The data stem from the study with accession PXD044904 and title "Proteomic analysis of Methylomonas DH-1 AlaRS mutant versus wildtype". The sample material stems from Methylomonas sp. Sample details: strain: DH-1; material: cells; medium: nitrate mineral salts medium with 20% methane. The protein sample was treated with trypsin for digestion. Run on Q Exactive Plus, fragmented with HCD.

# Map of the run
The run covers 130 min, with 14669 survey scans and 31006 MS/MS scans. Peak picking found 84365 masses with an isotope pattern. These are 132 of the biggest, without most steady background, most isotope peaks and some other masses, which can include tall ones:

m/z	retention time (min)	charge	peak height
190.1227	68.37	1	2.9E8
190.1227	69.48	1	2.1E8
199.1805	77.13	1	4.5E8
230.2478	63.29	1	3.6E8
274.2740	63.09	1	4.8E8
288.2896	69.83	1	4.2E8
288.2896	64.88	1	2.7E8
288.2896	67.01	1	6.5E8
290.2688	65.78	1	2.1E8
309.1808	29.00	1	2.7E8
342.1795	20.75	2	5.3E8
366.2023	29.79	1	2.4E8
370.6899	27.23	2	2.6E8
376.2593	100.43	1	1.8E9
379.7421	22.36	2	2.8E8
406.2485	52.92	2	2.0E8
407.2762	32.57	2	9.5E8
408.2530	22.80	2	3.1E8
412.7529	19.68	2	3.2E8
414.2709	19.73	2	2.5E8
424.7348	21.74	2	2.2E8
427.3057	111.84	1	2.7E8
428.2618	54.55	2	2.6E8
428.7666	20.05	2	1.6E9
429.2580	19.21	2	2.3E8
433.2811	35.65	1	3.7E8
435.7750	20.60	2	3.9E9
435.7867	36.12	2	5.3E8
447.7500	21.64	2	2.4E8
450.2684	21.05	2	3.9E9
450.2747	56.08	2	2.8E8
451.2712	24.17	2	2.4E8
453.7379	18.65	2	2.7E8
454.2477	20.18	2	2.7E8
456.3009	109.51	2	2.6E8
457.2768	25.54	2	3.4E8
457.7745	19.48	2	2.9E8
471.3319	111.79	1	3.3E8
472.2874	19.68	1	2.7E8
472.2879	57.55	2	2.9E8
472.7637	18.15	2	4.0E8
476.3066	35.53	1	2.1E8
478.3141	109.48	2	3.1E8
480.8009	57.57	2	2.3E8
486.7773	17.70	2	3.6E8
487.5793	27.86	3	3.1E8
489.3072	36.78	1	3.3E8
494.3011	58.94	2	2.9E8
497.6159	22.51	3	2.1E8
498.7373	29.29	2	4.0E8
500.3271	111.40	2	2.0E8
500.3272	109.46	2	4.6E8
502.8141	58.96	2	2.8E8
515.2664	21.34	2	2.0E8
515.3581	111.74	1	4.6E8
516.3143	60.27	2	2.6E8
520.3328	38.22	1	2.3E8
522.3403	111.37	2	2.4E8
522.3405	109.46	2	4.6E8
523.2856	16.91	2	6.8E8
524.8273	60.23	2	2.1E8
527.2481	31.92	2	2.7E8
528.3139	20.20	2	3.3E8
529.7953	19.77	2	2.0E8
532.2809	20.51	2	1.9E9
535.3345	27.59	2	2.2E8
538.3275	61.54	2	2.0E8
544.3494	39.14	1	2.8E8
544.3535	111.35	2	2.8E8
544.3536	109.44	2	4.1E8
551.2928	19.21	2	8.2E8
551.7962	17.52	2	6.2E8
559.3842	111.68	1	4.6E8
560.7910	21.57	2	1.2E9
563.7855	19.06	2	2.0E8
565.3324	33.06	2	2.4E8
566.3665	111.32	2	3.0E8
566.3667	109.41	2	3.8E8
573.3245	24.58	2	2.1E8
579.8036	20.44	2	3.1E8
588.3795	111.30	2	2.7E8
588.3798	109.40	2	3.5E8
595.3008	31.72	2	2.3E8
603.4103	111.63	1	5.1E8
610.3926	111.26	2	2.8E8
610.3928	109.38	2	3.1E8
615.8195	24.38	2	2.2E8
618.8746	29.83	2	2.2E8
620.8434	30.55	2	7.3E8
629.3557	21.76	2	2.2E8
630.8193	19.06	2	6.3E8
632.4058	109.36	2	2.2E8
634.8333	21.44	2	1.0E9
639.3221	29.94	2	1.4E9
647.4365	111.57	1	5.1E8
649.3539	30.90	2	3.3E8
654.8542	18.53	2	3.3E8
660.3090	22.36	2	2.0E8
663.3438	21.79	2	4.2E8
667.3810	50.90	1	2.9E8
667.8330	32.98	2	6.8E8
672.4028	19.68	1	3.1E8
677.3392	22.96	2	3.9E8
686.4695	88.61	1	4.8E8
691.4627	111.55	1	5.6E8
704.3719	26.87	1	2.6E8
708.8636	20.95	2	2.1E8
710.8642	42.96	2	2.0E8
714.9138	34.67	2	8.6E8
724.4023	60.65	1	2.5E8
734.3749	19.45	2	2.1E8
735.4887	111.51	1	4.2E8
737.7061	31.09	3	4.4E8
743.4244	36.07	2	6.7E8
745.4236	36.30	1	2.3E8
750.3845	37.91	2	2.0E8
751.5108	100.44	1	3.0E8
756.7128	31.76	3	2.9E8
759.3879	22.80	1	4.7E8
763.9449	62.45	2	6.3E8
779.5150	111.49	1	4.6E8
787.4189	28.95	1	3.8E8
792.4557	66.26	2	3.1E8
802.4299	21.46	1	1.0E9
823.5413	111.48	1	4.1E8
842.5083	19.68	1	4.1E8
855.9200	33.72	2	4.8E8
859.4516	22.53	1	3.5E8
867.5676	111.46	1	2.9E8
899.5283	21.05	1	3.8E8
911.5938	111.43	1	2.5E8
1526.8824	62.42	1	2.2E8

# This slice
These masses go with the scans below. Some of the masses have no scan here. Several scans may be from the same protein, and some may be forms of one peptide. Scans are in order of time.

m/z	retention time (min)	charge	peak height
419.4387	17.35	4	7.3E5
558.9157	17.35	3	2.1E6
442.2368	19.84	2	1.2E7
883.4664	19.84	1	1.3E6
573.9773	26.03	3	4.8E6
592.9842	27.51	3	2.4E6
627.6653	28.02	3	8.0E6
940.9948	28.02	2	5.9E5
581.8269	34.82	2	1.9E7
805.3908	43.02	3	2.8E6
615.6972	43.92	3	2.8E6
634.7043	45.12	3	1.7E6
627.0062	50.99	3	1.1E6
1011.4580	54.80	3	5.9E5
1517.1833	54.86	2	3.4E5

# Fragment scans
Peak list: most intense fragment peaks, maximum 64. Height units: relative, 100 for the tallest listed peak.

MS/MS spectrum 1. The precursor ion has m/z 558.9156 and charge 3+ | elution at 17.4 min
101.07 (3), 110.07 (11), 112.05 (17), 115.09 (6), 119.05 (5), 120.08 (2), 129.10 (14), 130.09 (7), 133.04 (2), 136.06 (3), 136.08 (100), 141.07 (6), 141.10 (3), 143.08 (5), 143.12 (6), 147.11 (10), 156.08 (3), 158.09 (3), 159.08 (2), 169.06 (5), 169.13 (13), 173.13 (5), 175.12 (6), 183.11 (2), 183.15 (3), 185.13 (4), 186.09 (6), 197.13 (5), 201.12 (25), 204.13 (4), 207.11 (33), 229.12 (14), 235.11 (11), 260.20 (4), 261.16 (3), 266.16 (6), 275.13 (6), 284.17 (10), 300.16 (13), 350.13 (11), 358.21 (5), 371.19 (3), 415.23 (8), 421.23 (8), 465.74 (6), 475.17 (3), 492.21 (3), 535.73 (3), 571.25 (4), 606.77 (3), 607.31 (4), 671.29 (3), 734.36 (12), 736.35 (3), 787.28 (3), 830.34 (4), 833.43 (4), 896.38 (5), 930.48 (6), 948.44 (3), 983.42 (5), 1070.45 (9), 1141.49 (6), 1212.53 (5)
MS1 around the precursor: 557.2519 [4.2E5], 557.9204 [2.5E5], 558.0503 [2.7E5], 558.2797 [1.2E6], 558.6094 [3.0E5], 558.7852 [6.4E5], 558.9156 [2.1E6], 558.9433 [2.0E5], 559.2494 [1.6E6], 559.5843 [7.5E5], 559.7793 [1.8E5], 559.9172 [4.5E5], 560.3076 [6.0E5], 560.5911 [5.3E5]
Ions assigned: 147.11 = y1+ +K, 284.17 = y2+ +H, 421.23 = y3+ +H, 607.31 = y4+ +W, 736.35 = y5+ +E, 896.38 = y6+ +C[Carbamidomethyl], 983.42 = y7+ +S, 492.21 = y7++, 1070.45 = y8+ +S, 535.73 = y8++, 1141.49 = y9+ +A, 571.25 = y9++, 1212.53 = y10+ +A, 606.77 = y10++, 235.11 = b2+ +YA, 350.13 = b3+ +D, 129.10 = y1-H2O+, 130.09 = y1-NH3+, 266.16 = y2-H2O+, 207.11 = a2+, 115.09 = int. AA-CO, 141.07 = int. AS-H2O, 143.08 = int. AA, 159.08 = int. AS, 185.13 = int. IA, 201.12 = int. DI-CO, 229.12 = int. DI, 275.13 = int. HH, 300.16 = int. ADI, 371.19 = int. ADIA, 110.07 = immonium H, 133.04 = immonium C(cam), 136.08 = immonium Y
Suggested sequence: YADIAASSC[Carbamidomethyl]EWHHK
Assignment confidence: secure, 99%
Not ruled out: none found
Protein: Glutamate synthase large subunit (A1356_08100, A0A291IKY5, Methylomonas koyamae)

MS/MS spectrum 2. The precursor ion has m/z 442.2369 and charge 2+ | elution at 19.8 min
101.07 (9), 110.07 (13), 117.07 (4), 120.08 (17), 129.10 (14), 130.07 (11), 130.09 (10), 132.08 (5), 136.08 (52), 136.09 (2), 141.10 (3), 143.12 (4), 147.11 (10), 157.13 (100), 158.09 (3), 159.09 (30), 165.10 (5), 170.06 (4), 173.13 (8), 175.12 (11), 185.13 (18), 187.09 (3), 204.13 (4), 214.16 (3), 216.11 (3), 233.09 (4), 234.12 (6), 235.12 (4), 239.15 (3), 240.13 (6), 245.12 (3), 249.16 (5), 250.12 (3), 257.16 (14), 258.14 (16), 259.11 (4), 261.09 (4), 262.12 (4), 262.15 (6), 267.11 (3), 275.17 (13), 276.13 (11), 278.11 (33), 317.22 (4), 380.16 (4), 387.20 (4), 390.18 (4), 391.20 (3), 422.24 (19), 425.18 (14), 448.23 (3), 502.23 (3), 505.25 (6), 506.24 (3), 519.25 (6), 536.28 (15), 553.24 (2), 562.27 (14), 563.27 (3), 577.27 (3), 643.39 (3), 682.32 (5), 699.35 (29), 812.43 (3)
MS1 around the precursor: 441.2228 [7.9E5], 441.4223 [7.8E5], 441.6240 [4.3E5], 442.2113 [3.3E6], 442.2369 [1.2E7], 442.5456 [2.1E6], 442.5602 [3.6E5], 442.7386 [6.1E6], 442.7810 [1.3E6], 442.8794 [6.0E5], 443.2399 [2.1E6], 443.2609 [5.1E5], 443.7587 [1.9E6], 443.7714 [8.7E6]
Ions assigned: 147.11 = y1+ +K, 275.17 = y2+ +Q, 422.24 = y3+ +F, 536.28 = y4+ +N, 699.35 = y5+ +Y, 812.43 = y6+ +L, 185.13 = b2+ +AL, 129.10 = y1-H2O+, 130.09 = y1-NH3+, 257.16 = y2-H2O+, 258.14 = y2-NH3+, 519.25 = y4-NH3+, 682.32 = y5-NH3+, 157.13 = a2+, 234.12 = int. NF-CO, 250.12 = int. YN-CO, 262.12 = int. NF, 276.13 = int. FQ, 278.11 = int. YN, 391.20 = int. LYN, 425.18 = int. YNF, 553.24 = int. YNFQ, 101.07 = immonium Q, 120.08 = immonium F, 136.08 = immonium Y
Suggested sequence: ALYNFQK
Assignment confidence: secure, 99%
Not ruled out: none found
Protein: Glutamate synthase large subunit (A1356_08100, A0A291IKY5, Methylomonas koyamae)

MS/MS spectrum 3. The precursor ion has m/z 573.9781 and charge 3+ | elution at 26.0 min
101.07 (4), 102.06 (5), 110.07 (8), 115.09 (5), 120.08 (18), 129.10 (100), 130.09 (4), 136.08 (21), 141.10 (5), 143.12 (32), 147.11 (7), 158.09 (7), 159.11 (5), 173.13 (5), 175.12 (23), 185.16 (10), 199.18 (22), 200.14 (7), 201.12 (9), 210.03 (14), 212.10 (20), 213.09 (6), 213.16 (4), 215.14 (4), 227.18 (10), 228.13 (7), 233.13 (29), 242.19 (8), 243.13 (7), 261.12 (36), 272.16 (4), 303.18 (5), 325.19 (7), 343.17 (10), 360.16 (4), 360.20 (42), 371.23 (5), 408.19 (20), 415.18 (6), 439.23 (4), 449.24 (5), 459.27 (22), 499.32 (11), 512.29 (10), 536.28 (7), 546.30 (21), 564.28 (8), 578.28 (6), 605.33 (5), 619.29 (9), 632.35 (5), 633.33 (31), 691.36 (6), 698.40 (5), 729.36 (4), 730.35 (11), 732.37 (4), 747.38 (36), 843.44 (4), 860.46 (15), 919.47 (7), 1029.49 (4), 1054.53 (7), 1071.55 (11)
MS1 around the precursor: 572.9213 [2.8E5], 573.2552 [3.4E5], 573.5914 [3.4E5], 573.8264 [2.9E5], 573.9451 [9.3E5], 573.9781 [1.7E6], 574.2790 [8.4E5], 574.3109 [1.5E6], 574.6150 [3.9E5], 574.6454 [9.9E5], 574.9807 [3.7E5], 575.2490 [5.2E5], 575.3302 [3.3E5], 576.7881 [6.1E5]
Ions assigned: 175.12 = y1+ +R, 303.18 = y3+ +GA, 360.20 = y4+ +G, 459.27 = y5+ +V, 546.30 = y6+ +S, 633.33 = y7+ +S, 747.38 = y8+ +N, 1071.55 = y11+ +PNI, 536.28 = y11++, 242.19 = b2+ +LK, 325.19 = b5++ +PYF, 860.46 = b7+ +PN, 158.09 = y1-NH3+, 343.17 = y4-NH3+, 729.36 = y8-H2O+, 730.35 = y8-NH3+, 1054.53 = y11-NH3+, 632.35 = b5-NH3+, 843.44 = b7-NH3+, 408.19 = int. PYF, 439.23 = int. PNIN, 619.29 = int. PYFPN, 732.37 = int. PYFPNI, 120.08 = immonium F, 136.08 = immonium Y
Suggested sequence: LKPYFPNINSSVGGAR
Assignment confidence: secure, 98%
Not ruled out: none found
Protein: Glutamate synthase large subunit (A1356_08100, A0A291IKY5, Methylomonas koyamae)

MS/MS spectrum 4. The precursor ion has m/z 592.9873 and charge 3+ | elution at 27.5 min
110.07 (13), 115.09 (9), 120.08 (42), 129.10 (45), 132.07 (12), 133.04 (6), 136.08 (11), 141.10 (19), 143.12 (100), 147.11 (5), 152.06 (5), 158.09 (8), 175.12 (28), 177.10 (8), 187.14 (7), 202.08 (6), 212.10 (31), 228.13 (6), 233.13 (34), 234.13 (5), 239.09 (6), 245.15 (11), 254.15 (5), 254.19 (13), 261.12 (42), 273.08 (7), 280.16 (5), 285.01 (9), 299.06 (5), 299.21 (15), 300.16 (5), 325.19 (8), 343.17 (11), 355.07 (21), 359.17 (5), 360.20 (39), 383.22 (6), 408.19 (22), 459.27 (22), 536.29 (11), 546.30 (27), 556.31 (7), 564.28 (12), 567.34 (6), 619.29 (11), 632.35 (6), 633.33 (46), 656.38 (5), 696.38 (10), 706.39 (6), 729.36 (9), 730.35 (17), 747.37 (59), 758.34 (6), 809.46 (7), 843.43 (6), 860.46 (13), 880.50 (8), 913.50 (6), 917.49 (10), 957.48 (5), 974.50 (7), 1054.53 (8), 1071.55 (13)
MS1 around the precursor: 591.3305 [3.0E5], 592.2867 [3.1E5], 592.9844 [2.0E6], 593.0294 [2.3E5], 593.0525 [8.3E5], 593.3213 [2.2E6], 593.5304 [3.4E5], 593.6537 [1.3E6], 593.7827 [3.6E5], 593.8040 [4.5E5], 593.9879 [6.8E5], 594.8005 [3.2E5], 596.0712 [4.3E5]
Against scan 3, the neutral mass is about 57.03 Da heavier. The peaks in common include that scan's y1+, y4+, y5+, y6+, y7+, y8+, y11+ and y11++. Shifted by that mass: scan 3's b2+ to 299.21, b7+ to 917.49.
Ions assigned: 175.12 = y1+ +R, 360.20 = y4+ +GGA, 459.27 = y5+ +V, 546.30 = y6+ +S, 633.33 = y7+ +S, 747.37 = y8+ +N, 860.46 = y9+ +I, 974.50 = y10+ +N, 1071.55 = y11+ +P, 536.29 = y11++, 299.21 = b2+ +[Carbamidomethyl]-LK, 280.16 = b4++ +PY, 706.39 = b5+ +F, 917.49 = b7+ +PN, 158.09 = y1-NH3+, 343.17 = y4-NH3+, 729.36 = y8-H2O+, 730.35 = y8-NH3+, 843.43 = y9-NH3+, 957.48 = y10-NH3+, 1054.53 = y11-NH3+, 141.10 = b2-H2O++, 143.12 = a1+, 202.08 = int. NS, 212.10 = int. PN, 228.13 = int. NI, 233.13 = int. PY-CO, 261.12 = int. PY, 325.19 = int. PNI, 359.17 = int. FPN, 408.19 = int. PYF, 619.29 = int. PYFPN, 120.08 = immonium F, 136.08 = immonium Y
Suggested sequence: [Carbamidomethyl]-LKPYFPNINSSVGGAR
Assignment confidence: favoured, 70%
Not ruled out: none found
Protein: Glutamate synthase large subunit (A1356_08100, A0A291IKY5, Methylomonas koyamae), if the peptide is right

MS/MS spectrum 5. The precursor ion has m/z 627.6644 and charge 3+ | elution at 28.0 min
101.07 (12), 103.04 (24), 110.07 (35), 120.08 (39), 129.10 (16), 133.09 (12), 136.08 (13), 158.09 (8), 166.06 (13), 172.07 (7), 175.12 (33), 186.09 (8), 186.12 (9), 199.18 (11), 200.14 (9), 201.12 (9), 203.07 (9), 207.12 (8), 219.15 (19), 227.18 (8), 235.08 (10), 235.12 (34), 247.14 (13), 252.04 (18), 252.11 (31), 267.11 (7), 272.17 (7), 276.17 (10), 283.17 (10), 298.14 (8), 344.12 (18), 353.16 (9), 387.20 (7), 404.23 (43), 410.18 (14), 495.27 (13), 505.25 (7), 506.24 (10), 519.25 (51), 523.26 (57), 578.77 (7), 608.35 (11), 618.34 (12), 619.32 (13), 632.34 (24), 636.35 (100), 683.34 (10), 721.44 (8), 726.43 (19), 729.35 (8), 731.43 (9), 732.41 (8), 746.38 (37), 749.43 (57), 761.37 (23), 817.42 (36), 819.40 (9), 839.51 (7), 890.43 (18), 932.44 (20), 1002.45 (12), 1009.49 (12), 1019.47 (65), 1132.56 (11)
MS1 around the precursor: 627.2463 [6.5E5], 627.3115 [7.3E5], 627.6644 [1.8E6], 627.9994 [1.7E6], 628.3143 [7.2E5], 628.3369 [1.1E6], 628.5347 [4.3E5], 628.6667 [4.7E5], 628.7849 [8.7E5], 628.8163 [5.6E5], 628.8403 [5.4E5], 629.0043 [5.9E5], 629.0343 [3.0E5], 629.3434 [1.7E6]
Ions assigned: 175.12 = y1+ +R, 276.17 = y2+ +T, 404.23 = y3+ +Q, 519.25 = y4+ +D, 632.34 = y5+ +I, 746.38 = y6+ +N, 817.42 = y7+ +A, 932.44 = y8+ +D, 1019.47 = y9+ +S, 1132.56 = y10+ +L, 252.11 = b2+ +NH, 353.16 = b3+ +T, 410.18 = b4+ +G, 523.26 = b5+ +I, 636.35 = b6+ +I, 749.43 = b7+ +I, 158.09 = y1-NH3+, 387.20 = y3-NH3+, 729.35 = y6-NH3+, 1002.45 = y9-NH3+, 235.08 = b2-NH3+, 505.25 = b5-H2O+, 506.24 = b5-NH3+, 618.34 = b6-H2O+, 619.32 = b6-NH3+, 495.27 = a5+, 608.35 = a6+, 721.44 = a7+, 186.09 = int. AN, 199.18 = int. II-CO, 201.12 = int. LS, 203.07 = int. SD, 227.18 = int. II, 101.07 = immonium Q, 110.07 = immonium H
Suggested sequence: NHTGIIILSDANIDQTR
Assignment confidence: secure, 99%
Not ruled out: none found
Protein: Glutamate synthase large subunit (A1356_08100, A0A291IKY5, Methylomonas koyamae)

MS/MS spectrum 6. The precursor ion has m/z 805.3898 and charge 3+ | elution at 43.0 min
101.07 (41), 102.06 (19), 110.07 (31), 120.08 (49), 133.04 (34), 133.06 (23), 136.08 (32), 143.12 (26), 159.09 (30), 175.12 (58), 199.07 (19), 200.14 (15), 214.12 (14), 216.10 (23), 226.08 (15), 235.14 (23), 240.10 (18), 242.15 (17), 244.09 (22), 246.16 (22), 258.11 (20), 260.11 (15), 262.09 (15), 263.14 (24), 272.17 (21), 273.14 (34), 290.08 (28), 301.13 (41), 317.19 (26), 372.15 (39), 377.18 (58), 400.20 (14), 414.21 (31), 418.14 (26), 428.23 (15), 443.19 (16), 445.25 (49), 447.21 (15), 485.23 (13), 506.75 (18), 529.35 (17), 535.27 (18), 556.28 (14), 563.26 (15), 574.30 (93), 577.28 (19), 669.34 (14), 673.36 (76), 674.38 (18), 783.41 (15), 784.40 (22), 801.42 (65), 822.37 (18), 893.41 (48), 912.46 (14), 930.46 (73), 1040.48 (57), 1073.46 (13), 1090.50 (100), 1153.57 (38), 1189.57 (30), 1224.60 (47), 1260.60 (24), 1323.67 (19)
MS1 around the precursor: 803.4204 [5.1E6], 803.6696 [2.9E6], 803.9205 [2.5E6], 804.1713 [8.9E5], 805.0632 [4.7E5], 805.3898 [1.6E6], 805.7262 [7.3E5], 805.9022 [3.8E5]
Ions assigned: 175.12 = y1+ +R, 246.16 = y2+ +A, 317.19 = y3+ +A, 445.25 = y4+ +Q, 574.30 = y5+ +E, 673.36 = y6+ +V, 801.42 = y7+ +Q, 930.46 = y8+ +E, 1090.50 = y9+ +C[Carbamidomethyl], 1189.57 = y10+ +V, 1260.60 = y11+ +A, 244.09 = b2+ +NE, 372.15 = b3+ +Q, 443.19 = b4+ +A, 822.37 = b7+ +LEH, 893.41 = b8+ +A, 447.21 = b8++, 1040.48 = b9+ +F, 1153.57 = b10+ +L, 577.28 = b10++, 1224.60 = b11+ +A, 1323.67 = b12+ +V, 428.23 = y4-NH3+, 783.41 = y7-H2O+, 784.40 = y7-NH3+, 912.46 = y8-H2O+, 1073.46 = y9-NH3+, 226.08 = b2-H2O+, 216.10 = a2+, 240.10 = int. EQ-H2O, 258.11 = int. EQ, 260.11 = int. VC[Carbamidomethyl], 262.09 = int. C[Carbamidomethyl]E-CO, 290.08 = int. C[Carbamidomethyl]E, 418.14 = int. C[Carbamidomethyl]EQ, 101.07 = immonium Q, 102.06 = immonium E, 110.07 = immonium H, 120.08 = immonium F, 133.04 = immonium C(cam)
Suggested sequence: NEQALEHAFLAVC[Carbamidomethyl]EQVEQAAR via the M+1 peak
Assignment confidence: secure, 99%
Not ruled out: none found
Protein: Glutamate synthase large subunit (A1356_08100, A0A291IKY5, Methylomonas koyamae)

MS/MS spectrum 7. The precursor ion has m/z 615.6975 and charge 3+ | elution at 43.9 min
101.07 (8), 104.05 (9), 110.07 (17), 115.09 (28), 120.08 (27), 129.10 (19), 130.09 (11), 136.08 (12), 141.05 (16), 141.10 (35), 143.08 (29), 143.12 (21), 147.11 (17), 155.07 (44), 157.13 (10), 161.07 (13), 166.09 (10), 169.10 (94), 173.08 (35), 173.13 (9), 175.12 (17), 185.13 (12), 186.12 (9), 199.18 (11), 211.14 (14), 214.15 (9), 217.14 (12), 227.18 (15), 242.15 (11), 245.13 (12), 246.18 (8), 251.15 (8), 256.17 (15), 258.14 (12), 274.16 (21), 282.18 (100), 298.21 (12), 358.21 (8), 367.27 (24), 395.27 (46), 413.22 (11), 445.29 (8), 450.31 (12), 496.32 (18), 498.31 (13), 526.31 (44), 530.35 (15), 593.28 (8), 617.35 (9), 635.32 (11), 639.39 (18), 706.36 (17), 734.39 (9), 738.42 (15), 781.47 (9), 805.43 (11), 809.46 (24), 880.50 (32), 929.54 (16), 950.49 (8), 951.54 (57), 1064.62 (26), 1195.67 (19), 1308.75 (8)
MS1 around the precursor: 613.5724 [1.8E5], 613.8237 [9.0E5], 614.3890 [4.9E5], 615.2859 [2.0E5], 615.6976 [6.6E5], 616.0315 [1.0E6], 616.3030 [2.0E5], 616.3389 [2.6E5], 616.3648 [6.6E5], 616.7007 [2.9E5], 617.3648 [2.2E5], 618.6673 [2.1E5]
Ions assigned: 147.11 = y1+ +K, 246.18 = y2+ +V, 496.32 = y4+ +HL, 738.42 = y6+ +NQ, 809.46 = y7+ +A, 880.50 = y8+ +A, 951.54 = y9+ +A, 1064.62 = y10+ +I, 1195.67 = y11+ +M, 1308.75 = y12+ +L, 143.08 = b2+ +AA, 256.17 = b3+ +I, 781.47 = b8+, 129.10 = y1-H2O+, 130.09 = y1-NH3+, 115.09 = a2+, 282.18 = int. AIP, 298.21 = int. ALL, 358.21 = int. LLM, 395.27 = int. IPAL, 526.31 = int. PALLM, 639.39 = int. PALLMI, 101.07 = immonium Q, 104.05 = immonium M, 110.07 = immonium H
Suggested sequence: AAIPALLMIAAANQHLVK
Assignment confidence: secure, 99%
Not ruled out: none found
Protein: Glutamate synthase large subunit (A1356_08100, A0A291IKY5, Methylomonas koyamae)

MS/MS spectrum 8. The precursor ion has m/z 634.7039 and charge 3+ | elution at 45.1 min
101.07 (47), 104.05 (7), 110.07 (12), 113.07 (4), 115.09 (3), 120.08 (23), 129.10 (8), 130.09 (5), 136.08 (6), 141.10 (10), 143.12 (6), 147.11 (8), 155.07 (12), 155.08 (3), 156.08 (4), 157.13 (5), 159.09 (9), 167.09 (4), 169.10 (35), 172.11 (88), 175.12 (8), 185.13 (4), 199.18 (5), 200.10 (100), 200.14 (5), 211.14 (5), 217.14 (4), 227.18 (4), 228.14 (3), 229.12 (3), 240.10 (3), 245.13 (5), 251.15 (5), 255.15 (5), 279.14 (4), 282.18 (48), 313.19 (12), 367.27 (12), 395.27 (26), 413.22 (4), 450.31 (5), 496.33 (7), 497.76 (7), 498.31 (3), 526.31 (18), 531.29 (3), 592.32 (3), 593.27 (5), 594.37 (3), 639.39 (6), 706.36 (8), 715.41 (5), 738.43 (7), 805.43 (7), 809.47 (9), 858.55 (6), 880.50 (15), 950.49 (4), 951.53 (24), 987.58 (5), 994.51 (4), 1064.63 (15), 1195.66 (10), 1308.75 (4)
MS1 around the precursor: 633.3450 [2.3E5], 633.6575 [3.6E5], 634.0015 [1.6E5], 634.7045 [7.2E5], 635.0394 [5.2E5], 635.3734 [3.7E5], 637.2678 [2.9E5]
Against scan 7, this peptide measures about 57.02 Da heavier. Recurring here: that scan's y4+, y6+, y7+, y8+, y9+, y10+, y11+ and y12+. Shifted by that mass: scan 7's b2+ to 200.10, b3+ to 313.19.
Ions assigned: 147.11 = y1+ +K, 496.33 = y4+ +HLV, 738.43 = y6+ +NQ, 809.47 = y7+ +A, 880.50 = y8+ +A, 951.53 = y9+ +A, 1064.63 = y10+ +I, 1195.66 = y11+ +M, 1308.75 = y12+ +L, 200.10 = b2+ +[Carbamidomethyl]-AA, 313.19 = b3+ +I, 594.37 = b6+ +PAL, 129.10 = y1-H2O+, 130.09 = y1-NH3+, 101.07 = a1+, 172.11 = a2+, 141.10 = int. PA-CO, 157.13 = int. AI-CO, 169.10 = int. PA, 185.13 = int. AI, 199.18 = int. LL-CO, 211.14 = int. IP, 217.14 = int. LM-CO, 227.18 = int. LL, 245.13 = int. LM, 251.15 = int. HL, 282.18 = int. AIP, 395.27 = int. IPAL, 526.31 = int. PALLM, 639.39 = int. PALLMI, 104.05 = immonium M, 110.07 = immonium H
Suggested sequence: [Carbamidomethyl]-AAIPALLMIAAANQHLVK
Assignment confidence: favoured, 70%
Not ruled out: none found
Protein: Glutamate synthase large subunit (A1356_08100, A0A291IKY5, Methylomonas koyamae), if the peptide is right

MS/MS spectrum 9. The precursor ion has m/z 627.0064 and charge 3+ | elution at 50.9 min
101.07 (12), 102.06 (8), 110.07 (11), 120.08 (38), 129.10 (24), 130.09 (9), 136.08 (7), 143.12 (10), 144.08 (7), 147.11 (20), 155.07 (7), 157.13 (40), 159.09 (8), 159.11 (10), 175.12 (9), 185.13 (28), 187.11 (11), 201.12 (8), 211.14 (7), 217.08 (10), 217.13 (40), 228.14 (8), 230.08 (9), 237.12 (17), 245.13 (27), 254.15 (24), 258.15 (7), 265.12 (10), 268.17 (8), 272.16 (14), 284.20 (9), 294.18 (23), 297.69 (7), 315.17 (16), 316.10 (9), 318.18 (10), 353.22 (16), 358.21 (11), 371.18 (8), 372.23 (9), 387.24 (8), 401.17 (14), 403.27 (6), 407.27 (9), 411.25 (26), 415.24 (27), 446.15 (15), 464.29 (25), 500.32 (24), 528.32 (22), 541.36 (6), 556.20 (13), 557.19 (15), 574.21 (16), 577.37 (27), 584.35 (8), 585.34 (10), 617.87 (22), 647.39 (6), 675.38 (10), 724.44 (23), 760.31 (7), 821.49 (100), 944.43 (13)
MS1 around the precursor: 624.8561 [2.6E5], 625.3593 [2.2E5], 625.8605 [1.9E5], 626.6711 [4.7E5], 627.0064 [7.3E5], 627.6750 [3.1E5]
Ions assigned: 147.11 = y1+ +K, 294.18 = y2+ +F, 407.27 = y3+ +L, 464.29 = y4+ +G, 577.37 = y5+ +L, 724.44 = y6+ +F, 821.49 = y7+ +P, 411.25 = y7++, 185.13 = b2+ +AL, 272.16 = b3+ +S, 944.43 = b9+, 129.10 = y1-H2O+, 130.09 = y1-NH3+, 254.15 = b3-H2O+, 353.22 = b4-H2O+, 157.13 = a2+, 159.11 = int. SV-CO, 187.11 = int. SV, 201.12 = int. LS, 211.14 = int. IP, 217.08 = int. SE, 217.13 = int. PF-CO, 228.14 = int. VQ, 230.08 = int. ND, 245.13 = int. PF, 284.20 = int. LGL, 315.17 = int. SVQ, 318.18 = int. FLG, 358.21 = int. IPF, 415.24 = int. PFLG, 446.15 = int. SEND, 528.32 = int. PFLGL, 675.38 = int. PFLGLF, 101.07 = immonium Q, 102.06 = immonium E, 120.08 = immonium F
Suggested sequence: ALSVQSENDIPFLGLFK via the M+1 peak
Assignment confidence: secure, 99%
Not ruled out: none found
Protein: Glutamate synthase large subunit (A1356_08100, A0A291IKY5, Methylomonas koyamae)

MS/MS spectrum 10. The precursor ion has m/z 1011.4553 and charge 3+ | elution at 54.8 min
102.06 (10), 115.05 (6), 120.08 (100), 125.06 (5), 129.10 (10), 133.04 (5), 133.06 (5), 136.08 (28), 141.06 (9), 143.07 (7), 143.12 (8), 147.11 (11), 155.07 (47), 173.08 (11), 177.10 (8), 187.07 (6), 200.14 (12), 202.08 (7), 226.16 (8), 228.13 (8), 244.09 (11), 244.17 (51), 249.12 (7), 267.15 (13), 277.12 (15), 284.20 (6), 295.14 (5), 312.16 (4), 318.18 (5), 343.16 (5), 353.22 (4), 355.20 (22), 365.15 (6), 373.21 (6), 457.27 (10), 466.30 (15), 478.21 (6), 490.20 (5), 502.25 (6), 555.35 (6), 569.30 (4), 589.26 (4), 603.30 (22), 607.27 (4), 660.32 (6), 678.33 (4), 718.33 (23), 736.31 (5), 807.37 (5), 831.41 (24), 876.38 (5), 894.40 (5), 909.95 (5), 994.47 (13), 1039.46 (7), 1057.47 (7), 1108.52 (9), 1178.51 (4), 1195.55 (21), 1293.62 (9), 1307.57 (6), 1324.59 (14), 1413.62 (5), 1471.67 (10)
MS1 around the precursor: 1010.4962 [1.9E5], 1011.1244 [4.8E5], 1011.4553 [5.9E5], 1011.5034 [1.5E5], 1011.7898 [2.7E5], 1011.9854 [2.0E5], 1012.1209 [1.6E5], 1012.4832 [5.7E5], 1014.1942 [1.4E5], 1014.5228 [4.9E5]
Ions assigned: 147.11 = y1+ +K, 244.17 = y2+ +P, 373.21 = y3+ +E, 502.25 = y4+ +E, 603.30 = y5+ +T, 718.33 = y6+ +D, 831.41 = y7+ +L, 994.47 = y8+ +Y, 1108.52 = y9+ +N, 1195.55 = y10+ +S, 1324.59 = y11+ +E, 1471.67 = y12+ +F, 318.18 = b3+ +FGL, 478.21 = b4+ +C[Carbamidomethyl], 678.33 = b6+ +TV, 807.37 = b7+ +E, 894.40 = b8+ +S, 1057.47 = b9+ +Y, 1413.62 = b13+, 129.10 = y1-H2O+, 226.16 = y2-H2O+, 355.20 = y3-H2O+, 1178.51 = y10-NH3+, 1307.57 = y11-NH3+, 660.32 = b6-H2O+, 876.38 = b8-H2O+, 1039.46 = b9-H2O+, 177.10 = a2+, 115.05 = int. GG, 187.07 = int. GE, 202.08 = int. SN, 228.13 = int. IGG, 244.09 = int. GGE, 249.12 = int. EF-CO, 267.15 = int. FF-CO, 277.12 = int. EF, 295.14 = int. FF, 365.15 = int. SNY, 490.20 = int. C[Carbamidomethyl]TVE, 102.06 = immonium E, 120.08 = immonium F, 133.04 = immonium C(cam), 136.08 = immonium Y
Suggested sequence: FGLC[Carbamidomethyl]TVESYIGGEFFESNYLDTEEPK via the M+1 peak
Assignment confidence: secure, 99%
Not ruled out: none found
Protein: Glutamate synthase large subunit (A1356_08100, A0A291IKY5, Methylomonas koyamae)

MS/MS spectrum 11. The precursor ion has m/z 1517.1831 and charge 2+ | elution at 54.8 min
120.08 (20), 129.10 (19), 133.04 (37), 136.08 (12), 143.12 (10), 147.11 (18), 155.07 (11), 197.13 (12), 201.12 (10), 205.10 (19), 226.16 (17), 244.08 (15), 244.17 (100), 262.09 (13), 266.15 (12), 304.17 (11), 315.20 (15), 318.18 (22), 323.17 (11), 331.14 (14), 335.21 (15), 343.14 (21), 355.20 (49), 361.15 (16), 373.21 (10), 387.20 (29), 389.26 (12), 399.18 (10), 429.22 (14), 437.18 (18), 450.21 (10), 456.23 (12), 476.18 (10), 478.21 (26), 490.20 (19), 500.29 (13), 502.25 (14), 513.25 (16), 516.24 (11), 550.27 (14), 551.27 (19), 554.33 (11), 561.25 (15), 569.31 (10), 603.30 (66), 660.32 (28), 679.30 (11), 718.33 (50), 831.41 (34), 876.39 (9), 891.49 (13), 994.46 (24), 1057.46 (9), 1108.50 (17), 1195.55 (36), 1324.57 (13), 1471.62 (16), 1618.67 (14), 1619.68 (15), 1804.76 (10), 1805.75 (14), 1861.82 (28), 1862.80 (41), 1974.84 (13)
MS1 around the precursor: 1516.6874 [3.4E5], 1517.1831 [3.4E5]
Ions assigned: 147.11 = y1+ +K, 244.17 = y2+ +P, 373.21 = y3+ +E, 502.25 = y4+ +E, 603.30 = y5+ +T, 718.33 = y6+ +D, 831.41 = y7+ +L, 994.46 = y8+ +Y, 1108.50 = y9+ +N, 1195.55 = y10+ +S, 1324.57 = y11+ +E, 1804.76 = y15+, 1861.82 = y16+ +G, 205.10 = b2+ +FG, 318.18 = b3+ +L, 478.21 = b4+ +C[Carbamidomethyl], 1057.46 = b9+, 129.10 = y1-H2O+, 226.16 = y2-H2O+, 355.20 = y3-H2O+, 561.25 = b5-H2O+, 660.32 = b6-H2O+, 876.39 = b8-H2O+, 450.21 = a4+, 201.12 = int. TV, 244.08 = int. C[Carbamidomethyl]T-H2O, 262.09 = int. C[Carbamidomethyl]T, 331.14 = int. GLC[Carbamidomethyl], 343.14 = int. C[Carbamidomethyl]TV-H2O, 361.15 = int. C[Carbamidomethyl]TV, 490.20 = int. C[Carbamidomethyl]TVE, 120.08 = immonium F, 133.04 = immonium C(cam), 136.08 = immonium Y
Suggested sequence: FGLC[Carbamidomethyl]TVESYIGGEFFESNYLDTEEPK via the M+2 peak
Assignment confidence: secure, 99%
Not ruled out: none found
Protein: Glutamate synthase large subunit (A1356_08100, A0A291IKY5, Methylomonas koyamae)

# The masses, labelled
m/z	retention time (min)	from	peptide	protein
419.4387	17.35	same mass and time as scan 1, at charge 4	YADIAASSC[Carbamidomethyl]EWHHK	Glutamate synthase large subunit (A0A291IKY5)
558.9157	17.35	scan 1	YADIAASSC[Carbamidomethyl]EWHHK	Glutamate synthase large subunit (A0A291IKY5)
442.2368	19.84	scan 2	ALYNFQK	Glutamate synthase large subunit (A0A291IKY5)
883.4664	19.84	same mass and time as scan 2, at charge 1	ALYNFQK	Glutamate synthase large subunit (A0A291IKY5)
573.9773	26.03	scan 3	LKPYFPNINSSVGGAR	Glutamate synthase large subunit (A0A291IKY5)
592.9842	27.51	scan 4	[Carbamidomethyl]-LKPYFPNINSSVGGAR (uncertain)	Glutamate synthase large subunit (A0A291IKY5), if the peptide is right
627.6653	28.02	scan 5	NHTGIIILSDANIDQTR	Glutamate synthase large subunit (A0A291IKY5)
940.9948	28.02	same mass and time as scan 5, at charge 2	NHTGIIILSDANIDQTR	Glutamate synthase large subunit (A0A291IKY5)
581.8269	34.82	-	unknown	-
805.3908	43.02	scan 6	NEQALEHAFLAVC[Carbamidomethyl]EQVEQAAR via the M+1 peak	Glutamate synthase large subunit (A0A291IKY5)
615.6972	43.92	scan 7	AAIPALLMIAAANQHLVK	Glutamate synthase large subunit (A0A291IKY5)
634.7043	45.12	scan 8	[Carbamidomethyl]-AAIPALLMIAAANQHLVK (uncertain)	Glutamate synthase large subunit (A0A291IKY5), if the peptide is right
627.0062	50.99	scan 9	ALSVQSENDIPFLGLFK via the M+1 peak	Glutamate synthase large subunit (A0A291IKY5)
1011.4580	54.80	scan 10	FGLC[Carbamidomethyl]TVESYIGGEFFESNYLDTEEPK via the M+1 peak	Glutamate synthase large subunit (A0A291IKY5)
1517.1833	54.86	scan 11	FGLC[Carbamidomethyl]TVESYIGGEFFESNYLDTEEPK via the M+2 peak	Glutamate synthase large subunit (A0A291IKY5)

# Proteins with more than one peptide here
- Scans 1, 2, 3, 5, 6, 7, 9, 10 and 11: 8 peptides of Glutamate synthase large subunit (A1356_08100, A0A291IKY5, Methylomonas koyamae). These scans cover residues 593-648, 703-709 and 722-794 of its 1827 residues. Scans 4 and 8 may belong here too.